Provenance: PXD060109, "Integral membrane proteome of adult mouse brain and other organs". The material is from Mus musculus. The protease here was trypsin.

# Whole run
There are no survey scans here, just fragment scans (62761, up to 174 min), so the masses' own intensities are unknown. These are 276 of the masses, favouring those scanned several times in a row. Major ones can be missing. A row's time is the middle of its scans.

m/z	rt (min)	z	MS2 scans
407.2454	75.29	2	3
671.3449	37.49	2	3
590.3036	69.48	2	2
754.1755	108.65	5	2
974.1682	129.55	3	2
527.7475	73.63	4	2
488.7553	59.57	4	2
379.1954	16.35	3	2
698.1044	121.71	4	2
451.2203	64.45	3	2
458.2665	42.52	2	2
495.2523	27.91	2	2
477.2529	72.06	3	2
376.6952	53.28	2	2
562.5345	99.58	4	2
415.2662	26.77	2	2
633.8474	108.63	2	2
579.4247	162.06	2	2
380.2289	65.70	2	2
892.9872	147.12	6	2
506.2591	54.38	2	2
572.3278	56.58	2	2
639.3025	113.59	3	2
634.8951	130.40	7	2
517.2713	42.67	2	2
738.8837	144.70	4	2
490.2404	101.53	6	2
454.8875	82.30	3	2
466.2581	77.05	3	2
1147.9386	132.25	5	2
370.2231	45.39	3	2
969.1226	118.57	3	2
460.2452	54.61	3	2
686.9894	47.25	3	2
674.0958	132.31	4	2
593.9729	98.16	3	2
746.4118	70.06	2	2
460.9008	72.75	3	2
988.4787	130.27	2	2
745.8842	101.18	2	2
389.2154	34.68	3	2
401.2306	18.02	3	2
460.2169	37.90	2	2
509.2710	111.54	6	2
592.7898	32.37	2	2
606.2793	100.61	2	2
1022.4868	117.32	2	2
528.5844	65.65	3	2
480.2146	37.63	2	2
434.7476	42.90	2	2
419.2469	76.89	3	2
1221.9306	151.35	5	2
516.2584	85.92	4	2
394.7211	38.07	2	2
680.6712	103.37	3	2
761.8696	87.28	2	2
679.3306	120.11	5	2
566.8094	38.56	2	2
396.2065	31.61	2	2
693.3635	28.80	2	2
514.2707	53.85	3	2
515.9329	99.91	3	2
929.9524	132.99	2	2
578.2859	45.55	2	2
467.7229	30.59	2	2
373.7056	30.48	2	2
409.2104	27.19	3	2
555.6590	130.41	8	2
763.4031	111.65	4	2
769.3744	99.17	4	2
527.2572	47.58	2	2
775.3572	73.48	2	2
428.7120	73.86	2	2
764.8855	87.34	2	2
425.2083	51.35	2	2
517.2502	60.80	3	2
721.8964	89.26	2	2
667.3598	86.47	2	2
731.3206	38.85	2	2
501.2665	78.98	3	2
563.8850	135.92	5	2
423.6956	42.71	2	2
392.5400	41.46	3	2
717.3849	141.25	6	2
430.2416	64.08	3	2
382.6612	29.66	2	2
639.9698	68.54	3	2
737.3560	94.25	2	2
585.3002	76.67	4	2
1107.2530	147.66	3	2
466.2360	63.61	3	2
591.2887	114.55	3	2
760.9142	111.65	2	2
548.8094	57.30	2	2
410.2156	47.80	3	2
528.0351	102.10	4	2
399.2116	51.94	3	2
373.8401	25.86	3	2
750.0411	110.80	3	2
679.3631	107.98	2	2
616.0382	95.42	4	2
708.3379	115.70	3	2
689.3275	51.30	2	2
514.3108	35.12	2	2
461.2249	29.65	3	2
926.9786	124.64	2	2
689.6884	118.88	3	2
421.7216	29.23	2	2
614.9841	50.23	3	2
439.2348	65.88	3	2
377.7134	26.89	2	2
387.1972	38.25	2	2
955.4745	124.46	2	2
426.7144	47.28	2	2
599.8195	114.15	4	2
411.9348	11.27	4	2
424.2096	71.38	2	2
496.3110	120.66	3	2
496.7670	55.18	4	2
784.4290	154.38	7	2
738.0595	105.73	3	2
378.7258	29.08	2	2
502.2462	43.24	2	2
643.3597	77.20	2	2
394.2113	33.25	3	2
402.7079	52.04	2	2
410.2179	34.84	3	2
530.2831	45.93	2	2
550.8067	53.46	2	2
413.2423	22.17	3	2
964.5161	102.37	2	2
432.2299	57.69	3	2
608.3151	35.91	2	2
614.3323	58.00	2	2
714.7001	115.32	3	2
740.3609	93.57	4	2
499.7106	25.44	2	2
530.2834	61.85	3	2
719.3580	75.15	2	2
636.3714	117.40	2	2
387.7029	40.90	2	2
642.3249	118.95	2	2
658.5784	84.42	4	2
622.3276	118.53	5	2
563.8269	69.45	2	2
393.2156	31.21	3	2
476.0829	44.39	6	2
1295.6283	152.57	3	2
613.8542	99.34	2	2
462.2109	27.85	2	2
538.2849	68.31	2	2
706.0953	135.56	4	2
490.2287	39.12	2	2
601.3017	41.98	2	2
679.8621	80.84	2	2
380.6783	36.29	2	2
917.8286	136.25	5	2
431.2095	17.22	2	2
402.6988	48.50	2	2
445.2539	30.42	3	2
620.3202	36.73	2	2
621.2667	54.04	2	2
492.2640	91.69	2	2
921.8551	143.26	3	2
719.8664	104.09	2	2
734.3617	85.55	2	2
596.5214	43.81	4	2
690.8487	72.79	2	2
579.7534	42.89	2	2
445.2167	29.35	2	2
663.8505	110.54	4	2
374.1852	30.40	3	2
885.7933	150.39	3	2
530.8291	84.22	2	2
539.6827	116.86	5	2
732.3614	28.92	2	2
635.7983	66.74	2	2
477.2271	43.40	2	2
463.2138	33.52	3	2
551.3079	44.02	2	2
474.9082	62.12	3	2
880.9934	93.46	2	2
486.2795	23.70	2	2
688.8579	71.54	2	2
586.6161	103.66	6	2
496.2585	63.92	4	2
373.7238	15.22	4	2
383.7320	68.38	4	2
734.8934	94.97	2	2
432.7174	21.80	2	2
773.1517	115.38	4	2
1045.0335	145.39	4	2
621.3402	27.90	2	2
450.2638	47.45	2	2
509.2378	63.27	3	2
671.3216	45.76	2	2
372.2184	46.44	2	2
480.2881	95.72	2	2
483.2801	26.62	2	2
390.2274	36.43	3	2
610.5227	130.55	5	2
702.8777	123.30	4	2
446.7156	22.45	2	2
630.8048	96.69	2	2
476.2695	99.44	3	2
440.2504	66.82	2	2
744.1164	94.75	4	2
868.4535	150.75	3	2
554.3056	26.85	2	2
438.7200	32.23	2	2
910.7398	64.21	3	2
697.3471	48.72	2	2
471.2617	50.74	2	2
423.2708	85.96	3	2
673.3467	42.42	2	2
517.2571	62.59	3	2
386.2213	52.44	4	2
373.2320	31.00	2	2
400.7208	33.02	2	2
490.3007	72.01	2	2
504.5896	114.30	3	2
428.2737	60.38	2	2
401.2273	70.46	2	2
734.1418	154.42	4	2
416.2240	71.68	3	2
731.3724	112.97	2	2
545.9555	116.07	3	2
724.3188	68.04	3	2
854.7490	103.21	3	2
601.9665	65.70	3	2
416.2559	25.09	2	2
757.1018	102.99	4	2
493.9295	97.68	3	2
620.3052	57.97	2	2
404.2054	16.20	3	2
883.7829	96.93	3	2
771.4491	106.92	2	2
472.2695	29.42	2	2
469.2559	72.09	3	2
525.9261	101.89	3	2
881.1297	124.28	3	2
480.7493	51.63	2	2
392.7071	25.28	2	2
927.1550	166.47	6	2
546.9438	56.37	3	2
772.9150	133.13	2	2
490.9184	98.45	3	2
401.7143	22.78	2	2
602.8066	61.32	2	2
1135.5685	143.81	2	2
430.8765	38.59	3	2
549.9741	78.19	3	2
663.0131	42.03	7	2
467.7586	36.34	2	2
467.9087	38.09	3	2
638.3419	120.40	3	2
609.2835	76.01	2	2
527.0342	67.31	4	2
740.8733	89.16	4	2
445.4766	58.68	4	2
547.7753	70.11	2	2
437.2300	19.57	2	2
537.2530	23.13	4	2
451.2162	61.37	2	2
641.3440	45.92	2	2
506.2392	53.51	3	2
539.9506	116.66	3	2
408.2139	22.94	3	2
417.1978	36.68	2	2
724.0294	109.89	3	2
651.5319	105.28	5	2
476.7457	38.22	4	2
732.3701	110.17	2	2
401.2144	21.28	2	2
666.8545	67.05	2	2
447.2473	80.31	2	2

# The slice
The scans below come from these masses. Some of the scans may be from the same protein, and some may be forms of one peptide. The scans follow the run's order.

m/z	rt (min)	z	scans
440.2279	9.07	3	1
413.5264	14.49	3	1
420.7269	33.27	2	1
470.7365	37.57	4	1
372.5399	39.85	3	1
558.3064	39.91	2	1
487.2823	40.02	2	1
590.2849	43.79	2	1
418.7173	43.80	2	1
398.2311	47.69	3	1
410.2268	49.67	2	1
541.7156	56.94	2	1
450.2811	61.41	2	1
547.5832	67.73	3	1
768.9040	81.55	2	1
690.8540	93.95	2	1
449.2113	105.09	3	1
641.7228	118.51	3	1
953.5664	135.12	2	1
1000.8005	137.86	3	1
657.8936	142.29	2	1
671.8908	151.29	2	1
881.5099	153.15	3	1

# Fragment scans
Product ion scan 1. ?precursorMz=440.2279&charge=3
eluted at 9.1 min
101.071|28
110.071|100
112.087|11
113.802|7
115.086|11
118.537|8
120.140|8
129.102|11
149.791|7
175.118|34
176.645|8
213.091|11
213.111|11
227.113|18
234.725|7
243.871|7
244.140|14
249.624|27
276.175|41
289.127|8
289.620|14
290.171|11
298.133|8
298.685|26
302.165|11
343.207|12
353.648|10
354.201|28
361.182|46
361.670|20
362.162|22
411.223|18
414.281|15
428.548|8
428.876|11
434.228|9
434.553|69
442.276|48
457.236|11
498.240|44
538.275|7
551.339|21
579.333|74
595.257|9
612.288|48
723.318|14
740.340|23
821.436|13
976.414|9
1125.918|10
Annotation:
101.071: imm. Q
110.071: imm. H
112.087: imm. R-NH3
175.118: y1
227.113: b2-NH3
244.140: b2
249.624: y4^2
290.171: b5^2
298.133: y5-NH3^2
343.207: b3
354.201: b6^2
361.182: y3
361.670: y6-H2O^2
362.162: y6-NH3^2
411.223: b7^2
414.281: a4
434.228: prec-H2O^3
434.553: prec-NH3^3
442.276: b4
498.240: y4
538.275: y9^2
551.339: a5
579.333: b5
595.257: y5-NH3
612.288: y5
723.318: y6-NH3
740.340: y6
821.436: b7
Hits:
* SRVVHQNHGER (prob. 99%)

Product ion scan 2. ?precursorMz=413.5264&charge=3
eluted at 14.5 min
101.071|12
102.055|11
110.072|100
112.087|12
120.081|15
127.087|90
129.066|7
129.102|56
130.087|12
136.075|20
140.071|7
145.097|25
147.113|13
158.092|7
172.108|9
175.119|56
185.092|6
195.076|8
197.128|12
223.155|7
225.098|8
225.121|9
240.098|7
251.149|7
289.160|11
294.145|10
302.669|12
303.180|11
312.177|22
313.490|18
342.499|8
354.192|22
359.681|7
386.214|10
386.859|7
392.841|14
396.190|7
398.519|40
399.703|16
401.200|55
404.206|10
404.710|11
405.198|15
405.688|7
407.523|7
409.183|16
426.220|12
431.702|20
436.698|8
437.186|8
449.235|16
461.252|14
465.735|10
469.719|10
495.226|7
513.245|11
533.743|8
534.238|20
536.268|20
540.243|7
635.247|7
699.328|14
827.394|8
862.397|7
Annotation:
101.071: imm. Q
102.055: imm. E
110.072: imm. H
112.087: imm. R-NH3
127.087: a1
136.075: imm. Y
158.092: y1-NH3
175.119: y1
225.098: int(SH)
225.121: y3^2
312.177: y2
405.688: y6-NH3^2
407.523: prec-H2O^3
449.235: y3
469.719: y7-H2O^2
533.743: y8-H2O^2
534.238: y8-NH3^2
536.268: y4
540.243: b4
699.328: y5
827.394: y6
Hits:
* [Carbamidomethyl]-PQEQYSHHR (prob. 65%)
* PQE[Carbamidomethyl]QYSHHR (prob. 5%)

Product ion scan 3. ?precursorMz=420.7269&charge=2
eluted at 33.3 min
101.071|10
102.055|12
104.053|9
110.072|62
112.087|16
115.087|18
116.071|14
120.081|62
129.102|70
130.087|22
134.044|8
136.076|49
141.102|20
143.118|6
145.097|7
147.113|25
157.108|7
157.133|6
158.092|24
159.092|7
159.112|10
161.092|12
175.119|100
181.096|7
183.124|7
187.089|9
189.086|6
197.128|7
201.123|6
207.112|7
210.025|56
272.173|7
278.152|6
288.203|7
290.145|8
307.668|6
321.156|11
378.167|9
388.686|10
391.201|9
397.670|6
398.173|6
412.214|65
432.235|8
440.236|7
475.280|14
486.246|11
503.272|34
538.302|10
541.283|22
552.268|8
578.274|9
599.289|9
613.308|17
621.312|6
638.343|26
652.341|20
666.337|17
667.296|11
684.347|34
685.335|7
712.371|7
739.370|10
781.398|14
Annotation:
112.087: imm. R-NH3
120.081: imm. F
136.076: imm. Y
157.108: y1-H2O
158.092: y1-NH3
175.119: y1
321.156: y2-NH3
412.214: prec-NH3^2
432.235: b4
475.280: a5
486.246: b5-NH3
503.272: b5
613.308: y5
638.343: a6
666.337: b6
684.347: y6
Hits:
* RAGFAYR (prob. 90%)

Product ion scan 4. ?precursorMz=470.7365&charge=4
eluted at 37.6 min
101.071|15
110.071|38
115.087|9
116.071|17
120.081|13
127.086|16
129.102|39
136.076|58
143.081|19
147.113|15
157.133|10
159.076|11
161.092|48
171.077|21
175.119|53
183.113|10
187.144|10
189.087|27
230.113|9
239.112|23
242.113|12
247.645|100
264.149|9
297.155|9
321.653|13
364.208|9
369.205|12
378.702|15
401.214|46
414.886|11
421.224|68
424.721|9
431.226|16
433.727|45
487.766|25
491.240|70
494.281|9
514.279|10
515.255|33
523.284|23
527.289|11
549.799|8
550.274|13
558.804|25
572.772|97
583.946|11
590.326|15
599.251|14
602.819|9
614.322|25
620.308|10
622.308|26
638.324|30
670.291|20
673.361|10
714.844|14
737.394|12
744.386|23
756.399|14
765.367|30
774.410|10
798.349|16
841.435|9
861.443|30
Annotation: none
Hits: unidentified
Part of the spectrum fits: AFHNEAQVNPER (3+), giving y1 175.119, y3 401.214, y4 515.255, y5 614.322, b6 670.291, b7 798.349

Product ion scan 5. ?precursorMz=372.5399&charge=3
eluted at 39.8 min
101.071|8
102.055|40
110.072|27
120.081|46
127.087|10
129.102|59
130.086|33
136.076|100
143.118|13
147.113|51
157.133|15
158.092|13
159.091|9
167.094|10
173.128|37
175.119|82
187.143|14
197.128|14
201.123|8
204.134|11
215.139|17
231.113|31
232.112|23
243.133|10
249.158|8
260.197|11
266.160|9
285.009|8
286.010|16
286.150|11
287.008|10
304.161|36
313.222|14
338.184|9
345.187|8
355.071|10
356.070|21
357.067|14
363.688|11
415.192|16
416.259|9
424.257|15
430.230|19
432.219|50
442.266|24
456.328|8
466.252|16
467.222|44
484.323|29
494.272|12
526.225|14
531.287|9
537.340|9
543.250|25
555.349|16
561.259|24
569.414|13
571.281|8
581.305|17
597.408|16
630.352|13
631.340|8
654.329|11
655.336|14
Annotation:
101.071: imm. Q
102.055: imm. E
158.092: y1-NH3
175.119: y1
286.150: y2-H2O
304.161: y2
313.222: b3
415.192: y3-NH3
424.257: b4-H2O
432.219: y3
442.266: b4
537.340: b5-H2O
543.250: y4-H2O
555.349: b5
561.259: y4
Hits:
* KALELEQER (prob. 99%)

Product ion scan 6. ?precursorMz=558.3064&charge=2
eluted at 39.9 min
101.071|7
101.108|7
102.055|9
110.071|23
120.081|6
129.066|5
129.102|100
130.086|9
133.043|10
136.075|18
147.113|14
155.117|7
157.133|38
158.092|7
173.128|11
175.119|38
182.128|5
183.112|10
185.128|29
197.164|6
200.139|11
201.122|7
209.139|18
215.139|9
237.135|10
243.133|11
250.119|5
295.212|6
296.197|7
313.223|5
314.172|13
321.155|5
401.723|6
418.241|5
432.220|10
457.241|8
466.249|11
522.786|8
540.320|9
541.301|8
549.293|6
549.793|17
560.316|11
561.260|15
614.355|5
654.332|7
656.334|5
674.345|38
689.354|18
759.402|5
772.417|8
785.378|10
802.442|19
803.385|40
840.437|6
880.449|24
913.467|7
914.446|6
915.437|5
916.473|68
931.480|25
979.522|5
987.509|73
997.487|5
Same neutral mass as scan 5, in a different charge state and at about the same time. Shared peaks include that scan's b3, y1, y3 and y4.
Annotation:
101.071: imm. Q
101.108: a1
102.055: imm. E
158.092: y1-NH3
175.119: y1
182.128: b2-H2O
183.112: b2-NH3
200.139: b2
295.212: b3-H2O
296.197: b3-NH3
313.223: b3
314.172: int(ALE)
432.220: y3
549.793: prec-NH3^2
561.260: y4
656.334: y5-H2O
674.345: y5
785.378: y6-H2O
803.385: y6
916.473: y7
987.509: y8
Hits:
* KALELEQER (prob. 99%)

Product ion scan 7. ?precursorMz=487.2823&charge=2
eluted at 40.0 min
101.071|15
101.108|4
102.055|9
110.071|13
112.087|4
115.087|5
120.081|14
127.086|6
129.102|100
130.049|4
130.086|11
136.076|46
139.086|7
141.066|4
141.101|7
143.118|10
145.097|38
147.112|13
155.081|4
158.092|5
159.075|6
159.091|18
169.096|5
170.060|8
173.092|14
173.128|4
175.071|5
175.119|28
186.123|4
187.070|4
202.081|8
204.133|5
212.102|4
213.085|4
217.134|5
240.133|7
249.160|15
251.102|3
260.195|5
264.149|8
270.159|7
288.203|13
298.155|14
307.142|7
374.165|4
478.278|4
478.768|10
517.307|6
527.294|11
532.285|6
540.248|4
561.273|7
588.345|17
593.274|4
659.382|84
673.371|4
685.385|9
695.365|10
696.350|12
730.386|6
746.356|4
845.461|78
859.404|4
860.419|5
Annotation:
101.071: imm. Q
101.108: a1
112.087: imm. R-NH3
158.092: y1-NH3
159.091: imm. W
175.119: y1
288.203: y2
298.155: b2-NH3
478.278: prec-H2O^2
478.768: prec-NH3^2
517.307: y4
588.345: y5
659.382: y6
845.461: y7
Hits:
* KWAAQTIR (prob. 99%)

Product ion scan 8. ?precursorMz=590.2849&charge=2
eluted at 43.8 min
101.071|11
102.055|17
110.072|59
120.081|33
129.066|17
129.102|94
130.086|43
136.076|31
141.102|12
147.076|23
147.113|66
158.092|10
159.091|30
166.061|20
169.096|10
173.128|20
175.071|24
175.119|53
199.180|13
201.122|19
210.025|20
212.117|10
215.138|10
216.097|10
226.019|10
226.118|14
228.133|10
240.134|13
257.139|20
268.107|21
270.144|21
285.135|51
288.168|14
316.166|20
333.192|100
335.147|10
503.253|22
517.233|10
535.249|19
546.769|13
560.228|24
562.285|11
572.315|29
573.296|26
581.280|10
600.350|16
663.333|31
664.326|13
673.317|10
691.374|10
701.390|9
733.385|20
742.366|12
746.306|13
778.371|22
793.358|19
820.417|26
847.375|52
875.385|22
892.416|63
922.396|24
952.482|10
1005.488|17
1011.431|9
Annotation:
129.102: y1-H2O
130.086: y1-NH3
147.076: a2
147.113: y1
159.091: imm. W
175.071: b2
270.144: b3-H2O
316.166: y2-NH3
333.192: y2
503.253: y8^2
535.249: y4
546.769: y9^2
581.280: prec-H2O^2
778.371: y6
847.375: b8
875.385: y7-NH3
892.416: y7
1005.488: y8
Hits:
* SSINDKSDWK (prob. 99%)

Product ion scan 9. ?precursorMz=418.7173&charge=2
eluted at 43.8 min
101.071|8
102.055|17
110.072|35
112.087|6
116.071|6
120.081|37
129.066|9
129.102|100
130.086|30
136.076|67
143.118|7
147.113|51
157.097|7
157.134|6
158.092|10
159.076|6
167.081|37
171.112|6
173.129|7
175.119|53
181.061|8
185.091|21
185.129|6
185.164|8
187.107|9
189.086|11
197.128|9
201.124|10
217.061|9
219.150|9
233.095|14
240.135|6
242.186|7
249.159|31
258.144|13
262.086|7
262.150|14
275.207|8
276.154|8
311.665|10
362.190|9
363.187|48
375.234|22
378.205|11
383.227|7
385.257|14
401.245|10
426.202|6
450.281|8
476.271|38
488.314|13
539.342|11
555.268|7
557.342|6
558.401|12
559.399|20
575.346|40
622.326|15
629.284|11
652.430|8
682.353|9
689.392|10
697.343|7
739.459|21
Annotation:
112.087: imm. R-NH3
158.092: y1-NH3
175.119: y1
262.086: b2
262.150: y2
375.234: y3
488.314: y4
557.342: y5-H2O
575.346: y5
689.392: y6
Hits:
* M[Oxidation]NSLLSR (prob. 90%)
* M[Oxidation]NTVLSR (prob. 5%)

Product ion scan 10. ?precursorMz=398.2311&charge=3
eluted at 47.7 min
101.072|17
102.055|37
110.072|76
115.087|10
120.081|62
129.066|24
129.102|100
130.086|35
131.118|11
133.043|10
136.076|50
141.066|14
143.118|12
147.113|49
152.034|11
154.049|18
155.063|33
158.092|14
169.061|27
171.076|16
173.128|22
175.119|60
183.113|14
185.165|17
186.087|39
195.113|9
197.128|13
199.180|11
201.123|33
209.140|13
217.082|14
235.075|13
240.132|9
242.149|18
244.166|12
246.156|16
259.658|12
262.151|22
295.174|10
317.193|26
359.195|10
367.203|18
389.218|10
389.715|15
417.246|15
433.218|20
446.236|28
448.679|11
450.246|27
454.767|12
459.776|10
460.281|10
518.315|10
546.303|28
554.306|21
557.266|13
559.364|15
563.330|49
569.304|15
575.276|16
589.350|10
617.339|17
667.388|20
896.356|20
Annotation:
101.072: imm. Q
110.072: imm. H
129.102: y1-H2O
130.086: y1-NH3
147.113: y1
158.092: a2
169.061: b2-NH3
186.087: b2
201.123: y2-NH3
389.715: y8-NH3^2
417.246: y5
450.246: int(QLHA)
454.767: y9^2
554.306: y6
667.388: y7
Hits:
* GQVLQLHAGAAK (prob. 99%)
Likely interfering peptide: FRELAEEAAR (3+), giving y1 175.119, y2 246.156, y3 317.193, b3 433.218, y4 446.236, b4 546.303, y5 575.276, b5 617.339

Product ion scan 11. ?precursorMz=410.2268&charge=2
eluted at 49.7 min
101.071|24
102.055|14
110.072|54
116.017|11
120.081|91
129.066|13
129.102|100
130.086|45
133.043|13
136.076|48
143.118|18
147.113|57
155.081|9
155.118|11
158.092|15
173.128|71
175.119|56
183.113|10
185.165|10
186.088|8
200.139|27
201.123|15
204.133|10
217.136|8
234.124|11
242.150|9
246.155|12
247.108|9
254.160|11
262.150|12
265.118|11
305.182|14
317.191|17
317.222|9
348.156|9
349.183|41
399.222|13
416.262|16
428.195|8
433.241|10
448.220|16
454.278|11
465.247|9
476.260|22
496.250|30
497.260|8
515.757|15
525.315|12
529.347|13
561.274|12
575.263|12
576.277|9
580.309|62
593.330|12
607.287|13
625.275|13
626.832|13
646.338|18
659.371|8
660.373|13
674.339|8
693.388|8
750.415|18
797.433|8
Annotation: none
Hits: unassigned

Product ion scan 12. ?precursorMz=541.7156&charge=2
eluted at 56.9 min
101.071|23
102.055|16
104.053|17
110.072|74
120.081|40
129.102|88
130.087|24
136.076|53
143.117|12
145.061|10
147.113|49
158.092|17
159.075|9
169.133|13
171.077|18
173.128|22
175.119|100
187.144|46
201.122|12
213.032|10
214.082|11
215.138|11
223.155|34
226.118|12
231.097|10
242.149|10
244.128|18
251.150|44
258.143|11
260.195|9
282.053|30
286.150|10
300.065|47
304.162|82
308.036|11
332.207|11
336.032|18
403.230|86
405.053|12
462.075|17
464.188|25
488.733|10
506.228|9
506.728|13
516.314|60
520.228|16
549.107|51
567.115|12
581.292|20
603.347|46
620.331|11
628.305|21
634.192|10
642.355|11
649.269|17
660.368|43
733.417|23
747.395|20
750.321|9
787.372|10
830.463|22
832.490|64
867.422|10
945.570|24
Annotation: none
Hits: unidentified

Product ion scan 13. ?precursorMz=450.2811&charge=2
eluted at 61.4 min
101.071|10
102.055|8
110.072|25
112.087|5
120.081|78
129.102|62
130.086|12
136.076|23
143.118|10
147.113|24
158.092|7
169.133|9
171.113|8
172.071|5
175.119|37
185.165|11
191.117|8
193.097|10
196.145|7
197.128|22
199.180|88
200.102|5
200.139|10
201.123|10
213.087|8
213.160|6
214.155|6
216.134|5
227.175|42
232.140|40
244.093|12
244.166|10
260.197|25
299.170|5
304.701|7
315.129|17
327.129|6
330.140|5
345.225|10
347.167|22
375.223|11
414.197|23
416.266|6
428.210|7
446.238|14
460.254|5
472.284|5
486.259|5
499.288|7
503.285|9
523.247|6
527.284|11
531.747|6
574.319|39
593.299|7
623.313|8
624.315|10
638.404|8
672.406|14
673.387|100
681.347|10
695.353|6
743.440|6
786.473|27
Annotation:
101.071: imm. Q
129.102: y1-H2O
130.086: y1-NH3
147.113: y1
199.180: a2
227.175: b2
260.197: y2
299.170: int(VAQ)
315.129: int(AQD)
375.223: y3
414.197: int(VAQD)
428.210: int(AQDI)
486.259: y4-NH3
503.285: y4
574.319: y5
673.387: y6
786.473: y7
Hits:
* ILVAQDIK (prob. 99%)

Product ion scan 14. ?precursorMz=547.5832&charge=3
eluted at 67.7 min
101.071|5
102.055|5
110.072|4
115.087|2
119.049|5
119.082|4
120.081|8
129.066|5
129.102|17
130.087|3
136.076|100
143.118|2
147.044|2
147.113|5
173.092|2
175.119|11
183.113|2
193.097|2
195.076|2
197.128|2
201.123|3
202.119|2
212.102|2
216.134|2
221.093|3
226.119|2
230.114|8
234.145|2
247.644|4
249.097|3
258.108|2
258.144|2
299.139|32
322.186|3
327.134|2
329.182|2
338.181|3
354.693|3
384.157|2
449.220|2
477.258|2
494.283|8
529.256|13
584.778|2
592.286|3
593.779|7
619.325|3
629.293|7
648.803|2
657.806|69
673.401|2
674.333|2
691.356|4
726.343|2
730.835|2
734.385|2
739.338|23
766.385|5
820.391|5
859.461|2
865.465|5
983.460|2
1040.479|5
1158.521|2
Annotation:
101.071: int(GA-CO)
102.055: imm. E
129.066: int(GA)
136.076: imm. Y
175.119: y1
193.097: int(YG-CO)
221.093: int(YG)
247.644: y3^2
258.108: int(GAE)
299.139: a2
327.134: b2
338.181: y2
354.693: y5^2
384.157: b3
477.258: y3-NH3
494.283: y3
529.256: y8^2
584.778: y9-H2O^2
592.286: y4-NH3
593.779: y9^2
629.293: y10^2
648.803: y11-H2O^2
657.806: y11^2
691.356: y5-NH3
739.338: y12^2
820.391: y6-NH3
983.460: y7-NH3
1040.479: y8-NH3
Hits:
* YYGAEGYEVDRYR (prob. 99%)

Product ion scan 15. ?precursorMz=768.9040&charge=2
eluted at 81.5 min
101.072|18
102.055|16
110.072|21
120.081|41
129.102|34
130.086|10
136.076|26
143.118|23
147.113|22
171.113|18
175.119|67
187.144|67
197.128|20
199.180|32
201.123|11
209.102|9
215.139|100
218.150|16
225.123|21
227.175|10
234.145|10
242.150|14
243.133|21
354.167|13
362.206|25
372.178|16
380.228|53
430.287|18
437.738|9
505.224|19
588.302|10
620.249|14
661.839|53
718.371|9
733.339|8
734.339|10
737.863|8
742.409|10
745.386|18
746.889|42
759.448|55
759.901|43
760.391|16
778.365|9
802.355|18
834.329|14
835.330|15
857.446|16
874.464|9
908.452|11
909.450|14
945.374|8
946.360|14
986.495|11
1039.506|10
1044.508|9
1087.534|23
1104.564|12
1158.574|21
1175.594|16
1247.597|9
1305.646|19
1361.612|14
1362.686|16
Annotation:
102.055: imm. E
120.081: imm. F
175.119: y1
187.144: a2
197.128: b2-H2O
201.123: int(SL)
215.139: b2
225.123: int(LE-H2O)
243.133: int(LE)
362.206: b3
380.228: y6^2
430.287: y3
437.738: y7^2
588.302: y10^2
661.839: y11^2
718.371: y12^2
742.409: y6-NH3
759.448: y6
759.901: prec-H2O^2
760.391: prec-NH3^2
778.365: b7
857.446: y7-NH3
874.464: y7
986.495: y8-NH3
1087.534: y9-NH3
1104.564: y9
1158.574: y10-NH3
1175.594: y10
1305.646: y11-NH3
1362.686: b12
Hits:
* TLFATEDSLEVRR (prob. 99%)

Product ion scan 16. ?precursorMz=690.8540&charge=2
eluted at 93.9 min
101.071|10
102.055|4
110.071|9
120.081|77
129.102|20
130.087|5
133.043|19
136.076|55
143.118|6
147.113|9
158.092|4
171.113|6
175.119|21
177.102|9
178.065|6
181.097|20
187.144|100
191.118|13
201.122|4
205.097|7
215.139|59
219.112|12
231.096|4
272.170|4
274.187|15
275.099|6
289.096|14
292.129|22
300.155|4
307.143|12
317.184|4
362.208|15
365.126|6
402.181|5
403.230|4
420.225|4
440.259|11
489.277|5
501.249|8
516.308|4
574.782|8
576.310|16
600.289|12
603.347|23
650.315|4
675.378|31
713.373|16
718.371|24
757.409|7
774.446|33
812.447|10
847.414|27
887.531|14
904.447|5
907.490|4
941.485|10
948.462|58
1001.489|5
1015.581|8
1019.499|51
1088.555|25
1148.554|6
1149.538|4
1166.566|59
Against scan 15, this peptide measures about 156.10 Da lighter. Shared peaks include that scan's b2, b3 and y1. Moved by the same mass: scan 15's y3 to 274.187 (y2 here), y6 to 603.347 (y5 here), y7 to 718.371 (y6 here), y9 to 948.462 (y8 here), y10 to 1019.499 (y9 here).
Annotation:
102.055: imm. E
120.081: imm. F
158.092: y1-NH3
175.119: y1
187.144: a2
191.118: int(FA-CO)
201.122: int(SL)
215.139: b2
219.112: int(FA)
231.096: int(TE)
274.187: y2
362.208: b3
403.230: y3
501.249: y9-H2O^2
574.782: y10-H2O^2
603.347: y5
718.371: y6
847.414: y7
948.462: y8
1001.489: y9-H2O
1019.499: y9
1148.554: y10-H2O
1149.538: y10-NH3
1166.566: y10
Hits:
* TLFATEDSLEVR (prob. 99%)

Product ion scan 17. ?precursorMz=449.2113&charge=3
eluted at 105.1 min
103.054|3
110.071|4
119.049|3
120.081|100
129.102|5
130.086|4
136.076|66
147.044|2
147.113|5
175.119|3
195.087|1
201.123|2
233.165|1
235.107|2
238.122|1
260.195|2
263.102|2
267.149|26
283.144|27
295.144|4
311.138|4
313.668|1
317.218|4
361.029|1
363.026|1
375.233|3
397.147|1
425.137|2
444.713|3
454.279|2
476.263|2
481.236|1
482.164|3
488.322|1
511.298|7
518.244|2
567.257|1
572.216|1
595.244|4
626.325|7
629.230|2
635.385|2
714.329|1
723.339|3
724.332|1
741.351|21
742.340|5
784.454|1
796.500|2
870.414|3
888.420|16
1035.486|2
Annotation:
110.071: imm. H
120.081: imm. F
129.102: y1-H2O
130.086: y1-NH3
136.076: imm. Y
147.113: y1
195.087: int(GH)
235.107: int(FD-CO)
260.195: y2
263.102: int(FD)
267.149: int(FF-CO)
283.144: a2
295.144: int(FF)
311.138: b2
313.668: y6^2
317.218: y3
425.137: int(DDGH)
444.713: y8^2
454.279: y4
511.298: y5
518.244: y9^2
626.325: y6
723.339: y7-H2O
724.332: y7-NH3
741.351: y7
870.414: y8-H2O
888.420: y8
1035.486: y9
Hits:
* YFFFDDGHGLK (prob. 99%)

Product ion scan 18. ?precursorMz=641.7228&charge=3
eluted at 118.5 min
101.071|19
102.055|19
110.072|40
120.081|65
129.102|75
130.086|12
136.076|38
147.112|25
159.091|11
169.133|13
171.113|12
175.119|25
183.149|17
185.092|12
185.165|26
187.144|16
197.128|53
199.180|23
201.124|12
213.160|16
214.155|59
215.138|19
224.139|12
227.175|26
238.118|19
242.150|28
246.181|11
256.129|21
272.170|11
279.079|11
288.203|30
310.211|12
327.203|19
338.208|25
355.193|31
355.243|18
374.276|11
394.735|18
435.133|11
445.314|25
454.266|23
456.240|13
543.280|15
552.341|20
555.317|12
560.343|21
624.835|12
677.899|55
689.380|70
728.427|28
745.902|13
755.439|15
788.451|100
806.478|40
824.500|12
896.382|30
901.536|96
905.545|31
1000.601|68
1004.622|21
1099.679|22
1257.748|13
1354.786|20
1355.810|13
Annotation:
101.071: a1
102.055: imm. E
129.102: y1-H2O
130.086: y1-NH3
147.112: y1
171.113: int(AV)
185.092: int(PS)
185.165: int(VI-CO)
187.144: int(LT-CO)
197.128: int(LT-H2O)
199.180: int(LL-CO)
213.160: int(VI)
214.155: a2
215.138: int(LT)
224.139: b2-H2O
227.175: int(LL)
238.118: int(PSA-H2O)
242.150: b2
246.181: y2
256.129: int(PSA)
338.208: b3-NH3
374.276: y3
394.735: y7^2
445.314: y4
454.266: int(PSAVV)
552.341: b5-NH3
560.343: y5
677.899: y13^2
689.380: y6
728.427: y14^2
788.451: y7
806.478: b8-H2O
824.500: b8
901.536: y8
905.545: b9-H2O
1000.601: y9
1004.622: b10-H2O
1099.679: y10
1257.748: y12
1354.786: y13
Hits:
* QLLLTPSAVVIVEDAKVK (prob. 99%)

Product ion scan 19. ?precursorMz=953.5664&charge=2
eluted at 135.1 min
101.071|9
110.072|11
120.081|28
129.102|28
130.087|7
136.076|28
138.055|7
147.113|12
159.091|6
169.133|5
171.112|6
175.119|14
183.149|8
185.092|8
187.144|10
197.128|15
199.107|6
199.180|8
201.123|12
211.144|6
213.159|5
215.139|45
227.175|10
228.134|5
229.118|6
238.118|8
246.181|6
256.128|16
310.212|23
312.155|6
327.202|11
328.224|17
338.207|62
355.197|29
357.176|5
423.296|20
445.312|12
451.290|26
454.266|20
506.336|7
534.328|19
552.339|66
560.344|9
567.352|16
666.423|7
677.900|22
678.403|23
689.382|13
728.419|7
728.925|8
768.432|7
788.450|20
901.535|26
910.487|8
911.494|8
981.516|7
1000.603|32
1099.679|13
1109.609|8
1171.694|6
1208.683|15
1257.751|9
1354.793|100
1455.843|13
Relative to scan 18, this peptide measures about 17.03 Da lighter. Recurring here: scan 18's y7, y8, y9, y10, y12, y13, y13^2 and y14^2.
Annotation:
101.071: imm. Q
129.102: y1-H2O
130.087: y1-NH3
147.113: y1
171.112: int(AV)
185.092: int(PS)
187.144: int(LT-CO)
197.128: a2
199.107: int(TP)
199.180: int(LL-CO)
201.123: int(VE-CO)
213.159: int(VI)
215.139: int(LT)
227.175: int(LL)
229.118: int(VE)
238.118: int(PSA-H2O)
246.181: y2
256.128: int(PSA)
310.212: a3
328.224: int(LLT)
338.207: b3
355.197: int(PSAV)
357.176: int(TPSA)
423.296: a4
445.312: y4
451.290: b4
454.266: int(PSAVV)
534.328: b5-H2O
552.339: b5
560.344: y5
567.352: int(PSAVVI)
677.900: y13^2
678.403: y13^2 isotope
689.382: y6
728.419: y14^2
728.925: y14^2 isotope
788.450: y7
901.535: y8
1000.603: y9
1099.679: y10
1257.751: y12
1354.793: y13
1455.843: y14
Hits:
* [Gln->pyro-Glu]-QLLLTPSAVVIVEDAKVK (prob. 99%)

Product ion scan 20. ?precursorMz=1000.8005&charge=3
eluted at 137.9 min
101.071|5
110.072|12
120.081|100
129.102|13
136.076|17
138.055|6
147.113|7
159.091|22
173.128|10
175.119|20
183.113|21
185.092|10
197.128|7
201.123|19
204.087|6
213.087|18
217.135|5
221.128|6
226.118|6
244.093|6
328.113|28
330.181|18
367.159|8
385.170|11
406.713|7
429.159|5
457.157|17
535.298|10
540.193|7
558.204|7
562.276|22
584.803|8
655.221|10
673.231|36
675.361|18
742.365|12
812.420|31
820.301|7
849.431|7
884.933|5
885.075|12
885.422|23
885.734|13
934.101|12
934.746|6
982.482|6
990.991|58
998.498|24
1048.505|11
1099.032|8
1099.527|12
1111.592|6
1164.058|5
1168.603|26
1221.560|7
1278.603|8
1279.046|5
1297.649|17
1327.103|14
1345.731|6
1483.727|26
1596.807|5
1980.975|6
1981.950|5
Annotation:
101.071: imm. Q
110.072: imm. H
120.081: imm. F
159.091: imm. W
173.128: a2
175.119: y1
183.113: b2-H2O
185.092: int(PD-CO)
201.123: b2
213.087: int(PD)
328.113: int(PDD)
330.181: b3-H2O
385.170: int(PDAT)
406.713: y6^2
429.159: int(TDPD)
457.157: int(PDDE)
558.204: int(PDDET)
562.276: y4
584.803: y9^2
673.231: int(PDDETD)
675.361: y5
742.365: y11^2
812.420: y6
849.431: y13^2
885.075: y22^3
982.482: y16-NH3^2
990.991: y16^2
998.498: y7
1048.505: y17^2
1099.032: y18^2
1099.527: y18^2 isotope
1111.592: y8
1168.603: y9
1297.649: y10
1327.103: y22^2
1483.727: y11
1596.807: y12
1980.975: y16
Hits:
* VTFPDDETDPDATIWEGLWHIC[Carbamidomethyl]QVR (prob. 99%)

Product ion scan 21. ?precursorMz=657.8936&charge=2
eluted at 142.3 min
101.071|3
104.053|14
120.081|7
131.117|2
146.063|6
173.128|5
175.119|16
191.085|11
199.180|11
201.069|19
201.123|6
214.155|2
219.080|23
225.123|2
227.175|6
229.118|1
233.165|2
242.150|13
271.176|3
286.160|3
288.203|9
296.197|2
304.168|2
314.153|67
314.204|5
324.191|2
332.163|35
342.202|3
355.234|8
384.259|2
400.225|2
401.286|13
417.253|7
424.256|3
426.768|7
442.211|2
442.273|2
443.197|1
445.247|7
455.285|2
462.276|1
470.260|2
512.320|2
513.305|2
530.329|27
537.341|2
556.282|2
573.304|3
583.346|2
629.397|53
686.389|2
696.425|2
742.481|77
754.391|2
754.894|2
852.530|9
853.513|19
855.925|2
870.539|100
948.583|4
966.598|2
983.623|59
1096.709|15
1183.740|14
Annotation:
101.071: imm. Q
104.053: imm. M
173.128: int(SL-CO)
175.119: y1
191.085: a2
199.180: int(LL-CO)
201.069: b2-H2O
201.123: int(SL)
214.155: int(LQ-CO)
219.080: b2
227.175: int(LL)
229.118: int(VE)
242.150: int(LQ)
271.176: y2-NH3
288.203: y2
296.197: int(SLL-H2O)
304.168: a3
314.153: b3-H2O
314.204: int(SLL)
324.191: int(LVE-H2O)
332.163: b3
342.202: int(LVE)
355.234: int(LLQ)
384.259: y3-NH3
401.286: y3
417.253: a4
426.768: y7-H2O^2
445.247: b4
455.285: int(LVEI)
470.260: int(QLVE)
512.320: y4-H2O
513.305: y4-NH3
530.329: y4
556.282: b5-NH3
573.304: b5
629.397: y5
686.389: b6
742.481: y6
852.530: y7-H2O
853.513: y7-NH3
870.539: y7
966.598: y8-NH3
983.623: y8
1096.709: y9
1183.740: y10
Hits:
* MSLLQLVEILR (prob. 99%)

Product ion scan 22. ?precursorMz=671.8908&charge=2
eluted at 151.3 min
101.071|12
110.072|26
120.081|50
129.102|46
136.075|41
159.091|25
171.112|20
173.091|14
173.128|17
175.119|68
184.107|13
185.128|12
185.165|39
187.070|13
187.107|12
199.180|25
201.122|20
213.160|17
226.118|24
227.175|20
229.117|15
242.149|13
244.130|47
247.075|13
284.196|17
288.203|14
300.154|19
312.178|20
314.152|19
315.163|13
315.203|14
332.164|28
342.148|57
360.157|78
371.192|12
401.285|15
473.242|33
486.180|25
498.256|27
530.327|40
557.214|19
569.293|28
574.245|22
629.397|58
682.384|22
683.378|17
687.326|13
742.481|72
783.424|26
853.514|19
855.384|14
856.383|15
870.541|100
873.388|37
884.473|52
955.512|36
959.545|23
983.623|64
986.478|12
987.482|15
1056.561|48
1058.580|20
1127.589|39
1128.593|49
Relative to scan 21, this peptide measures about 27.99 Da heavier. Recurring here: scan 21's y1, y2, y3, y4, y5, y6, y7 and y8. Moved by the same mass: that scan's b2 to 247.075, b3 to 360.157, b4 to 473.242.
Annotation:
101.071: imm. Q
175.119: y1
247.075: b2
288.203: y2
315.203: y5^2
332.164: a3
342.148: b3-H2O
360.157: b3
401.285: y3
473.242: b4
530.327: y4
629.397: y5
742.481: y6
853.514: y7-NH3
870.541: y7
983.623: y8
Hits:
* [Formyl]-MSLLQLVEILR (prob. 85%)

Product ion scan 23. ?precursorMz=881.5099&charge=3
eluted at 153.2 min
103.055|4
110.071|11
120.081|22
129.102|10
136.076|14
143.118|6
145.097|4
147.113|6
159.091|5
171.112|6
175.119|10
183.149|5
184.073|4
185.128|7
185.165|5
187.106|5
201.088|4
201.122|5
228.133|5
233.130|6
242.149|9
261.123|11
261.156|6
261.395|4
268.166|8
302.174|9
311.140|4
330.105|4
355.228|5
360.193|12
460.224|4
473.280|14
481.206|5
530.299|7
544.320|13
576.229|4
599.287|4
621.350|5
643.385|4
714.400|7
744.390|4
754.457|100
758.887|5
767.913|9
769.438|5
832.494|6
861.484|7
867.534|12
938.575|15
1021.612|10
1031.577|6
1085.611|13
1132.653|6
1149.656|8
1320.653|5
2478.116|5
Annotation:
120.081: imm. F
136.076: imm. Y
143.118: a2
171.112: b2
175.119: y1
185.128: int(LA)
233.130: int(PY-CO)
242.149: int(LQ)
261.123: int(PY)
268.166: b3
360.193: int(PYV)
460.224: int(LQM[Oxidation]A)
473.280: y5
530.299: b5
544.320: y6
643.385: b6
714.400: y14^2
754.457: y8
867.534: y9
938.575: y10
1021.612: y11-CH4SO
1031.577: b9
1085.611: y11
Hits:
* VAPYVLQLFLATLQM[Oxidation]ALPLAGLAGR (prob. 99%)

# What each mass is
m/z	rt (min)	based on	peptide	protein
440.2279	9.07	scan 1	SRVVHQNHGER	Myo1c
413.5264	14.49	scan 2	[Carbamidomethyl]-PQEQYSHHR (uncertain)	Sgcd, if the peptide is right
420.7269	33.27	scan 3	RAGFAYR	Myo1c (or a close relative)
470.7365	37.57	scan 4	unlabelled	-
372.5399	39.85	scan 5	KALELEQER	Rdx
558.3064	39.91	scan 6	KALELEQER	Rdx
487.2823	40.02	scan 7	KWAAQTIR	Myo1c
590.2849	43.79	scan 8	SSINDKSDWK	Myo1c
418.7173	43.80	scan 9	M[Oxidation]NSLLSR	Arxes1
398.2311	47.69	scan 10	GQVLQLHAGAAK	Decr2
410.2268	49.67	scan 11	unlabelled	-
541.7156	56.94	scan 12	unlabelled	-
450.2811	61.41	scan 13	ILVAQDIK	Cldn13
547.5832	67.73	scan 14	YYGAEGYEVDRYR	Abcb6
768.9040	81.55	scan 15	TLFATEDSLEVRR	Myo1c
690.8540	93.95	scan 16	TLFATEDSLEVR	Myo1c
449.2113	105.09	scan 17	YFFFDDGHGLK	Arxes1
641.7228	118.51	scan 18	QLLLTPSAVVIVEDAKVK	Myo1c
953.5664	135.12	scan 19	[Gln->pyro-Glu]-QLLLTPSAVVIVEDAKVK	Myo1c
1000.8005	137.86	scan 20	VTFPDDETDPDATIWEGLWHIC[Carbamidomethyl]QVR	Cldn13
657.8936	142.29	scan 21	MSLLQLVEILR	Myo1c
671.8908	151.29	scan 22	[Formyl]-MSLLQLVEILR	Myo1c
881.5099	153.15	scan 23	VAPYVLQLFLATLQM[Oxidation]ALPLAGLAGR	Abcb6

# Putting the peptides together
- Scans 1, 3, 7, 8, 15, 16, 18, 19, 21 and 22: 8 peptides of Unconventional myosin-Ic (Myo1c, Q9WTI7). These scans cover residues 225-235, 276-285, 606-616, 659-665, 722-734, 781-788 and 939-956 of its 1063 residues. 1 of the peptides could also come from a close relative.
- Scans 9 and 17: 2 peptides of Adipocyte-related X-chromosome expressed sequence 1 (Arxes1, C0HK79). These scans cover residues 1-7 and 127-137 of its 180 residues.
- Scans 13 and 20: 2 peptides of Claudin-13 (Cldn13, Q9Z0S4). These scans cover residues 32-56 and 70-77 of its 211 residues.
- Scans 14 and 23: 2 peptides of ATP-binding cassette sub-family B member 6 (Abcb6, Q9DC29). These scans cover residues 70-94 and 465-477 of its 842 residues.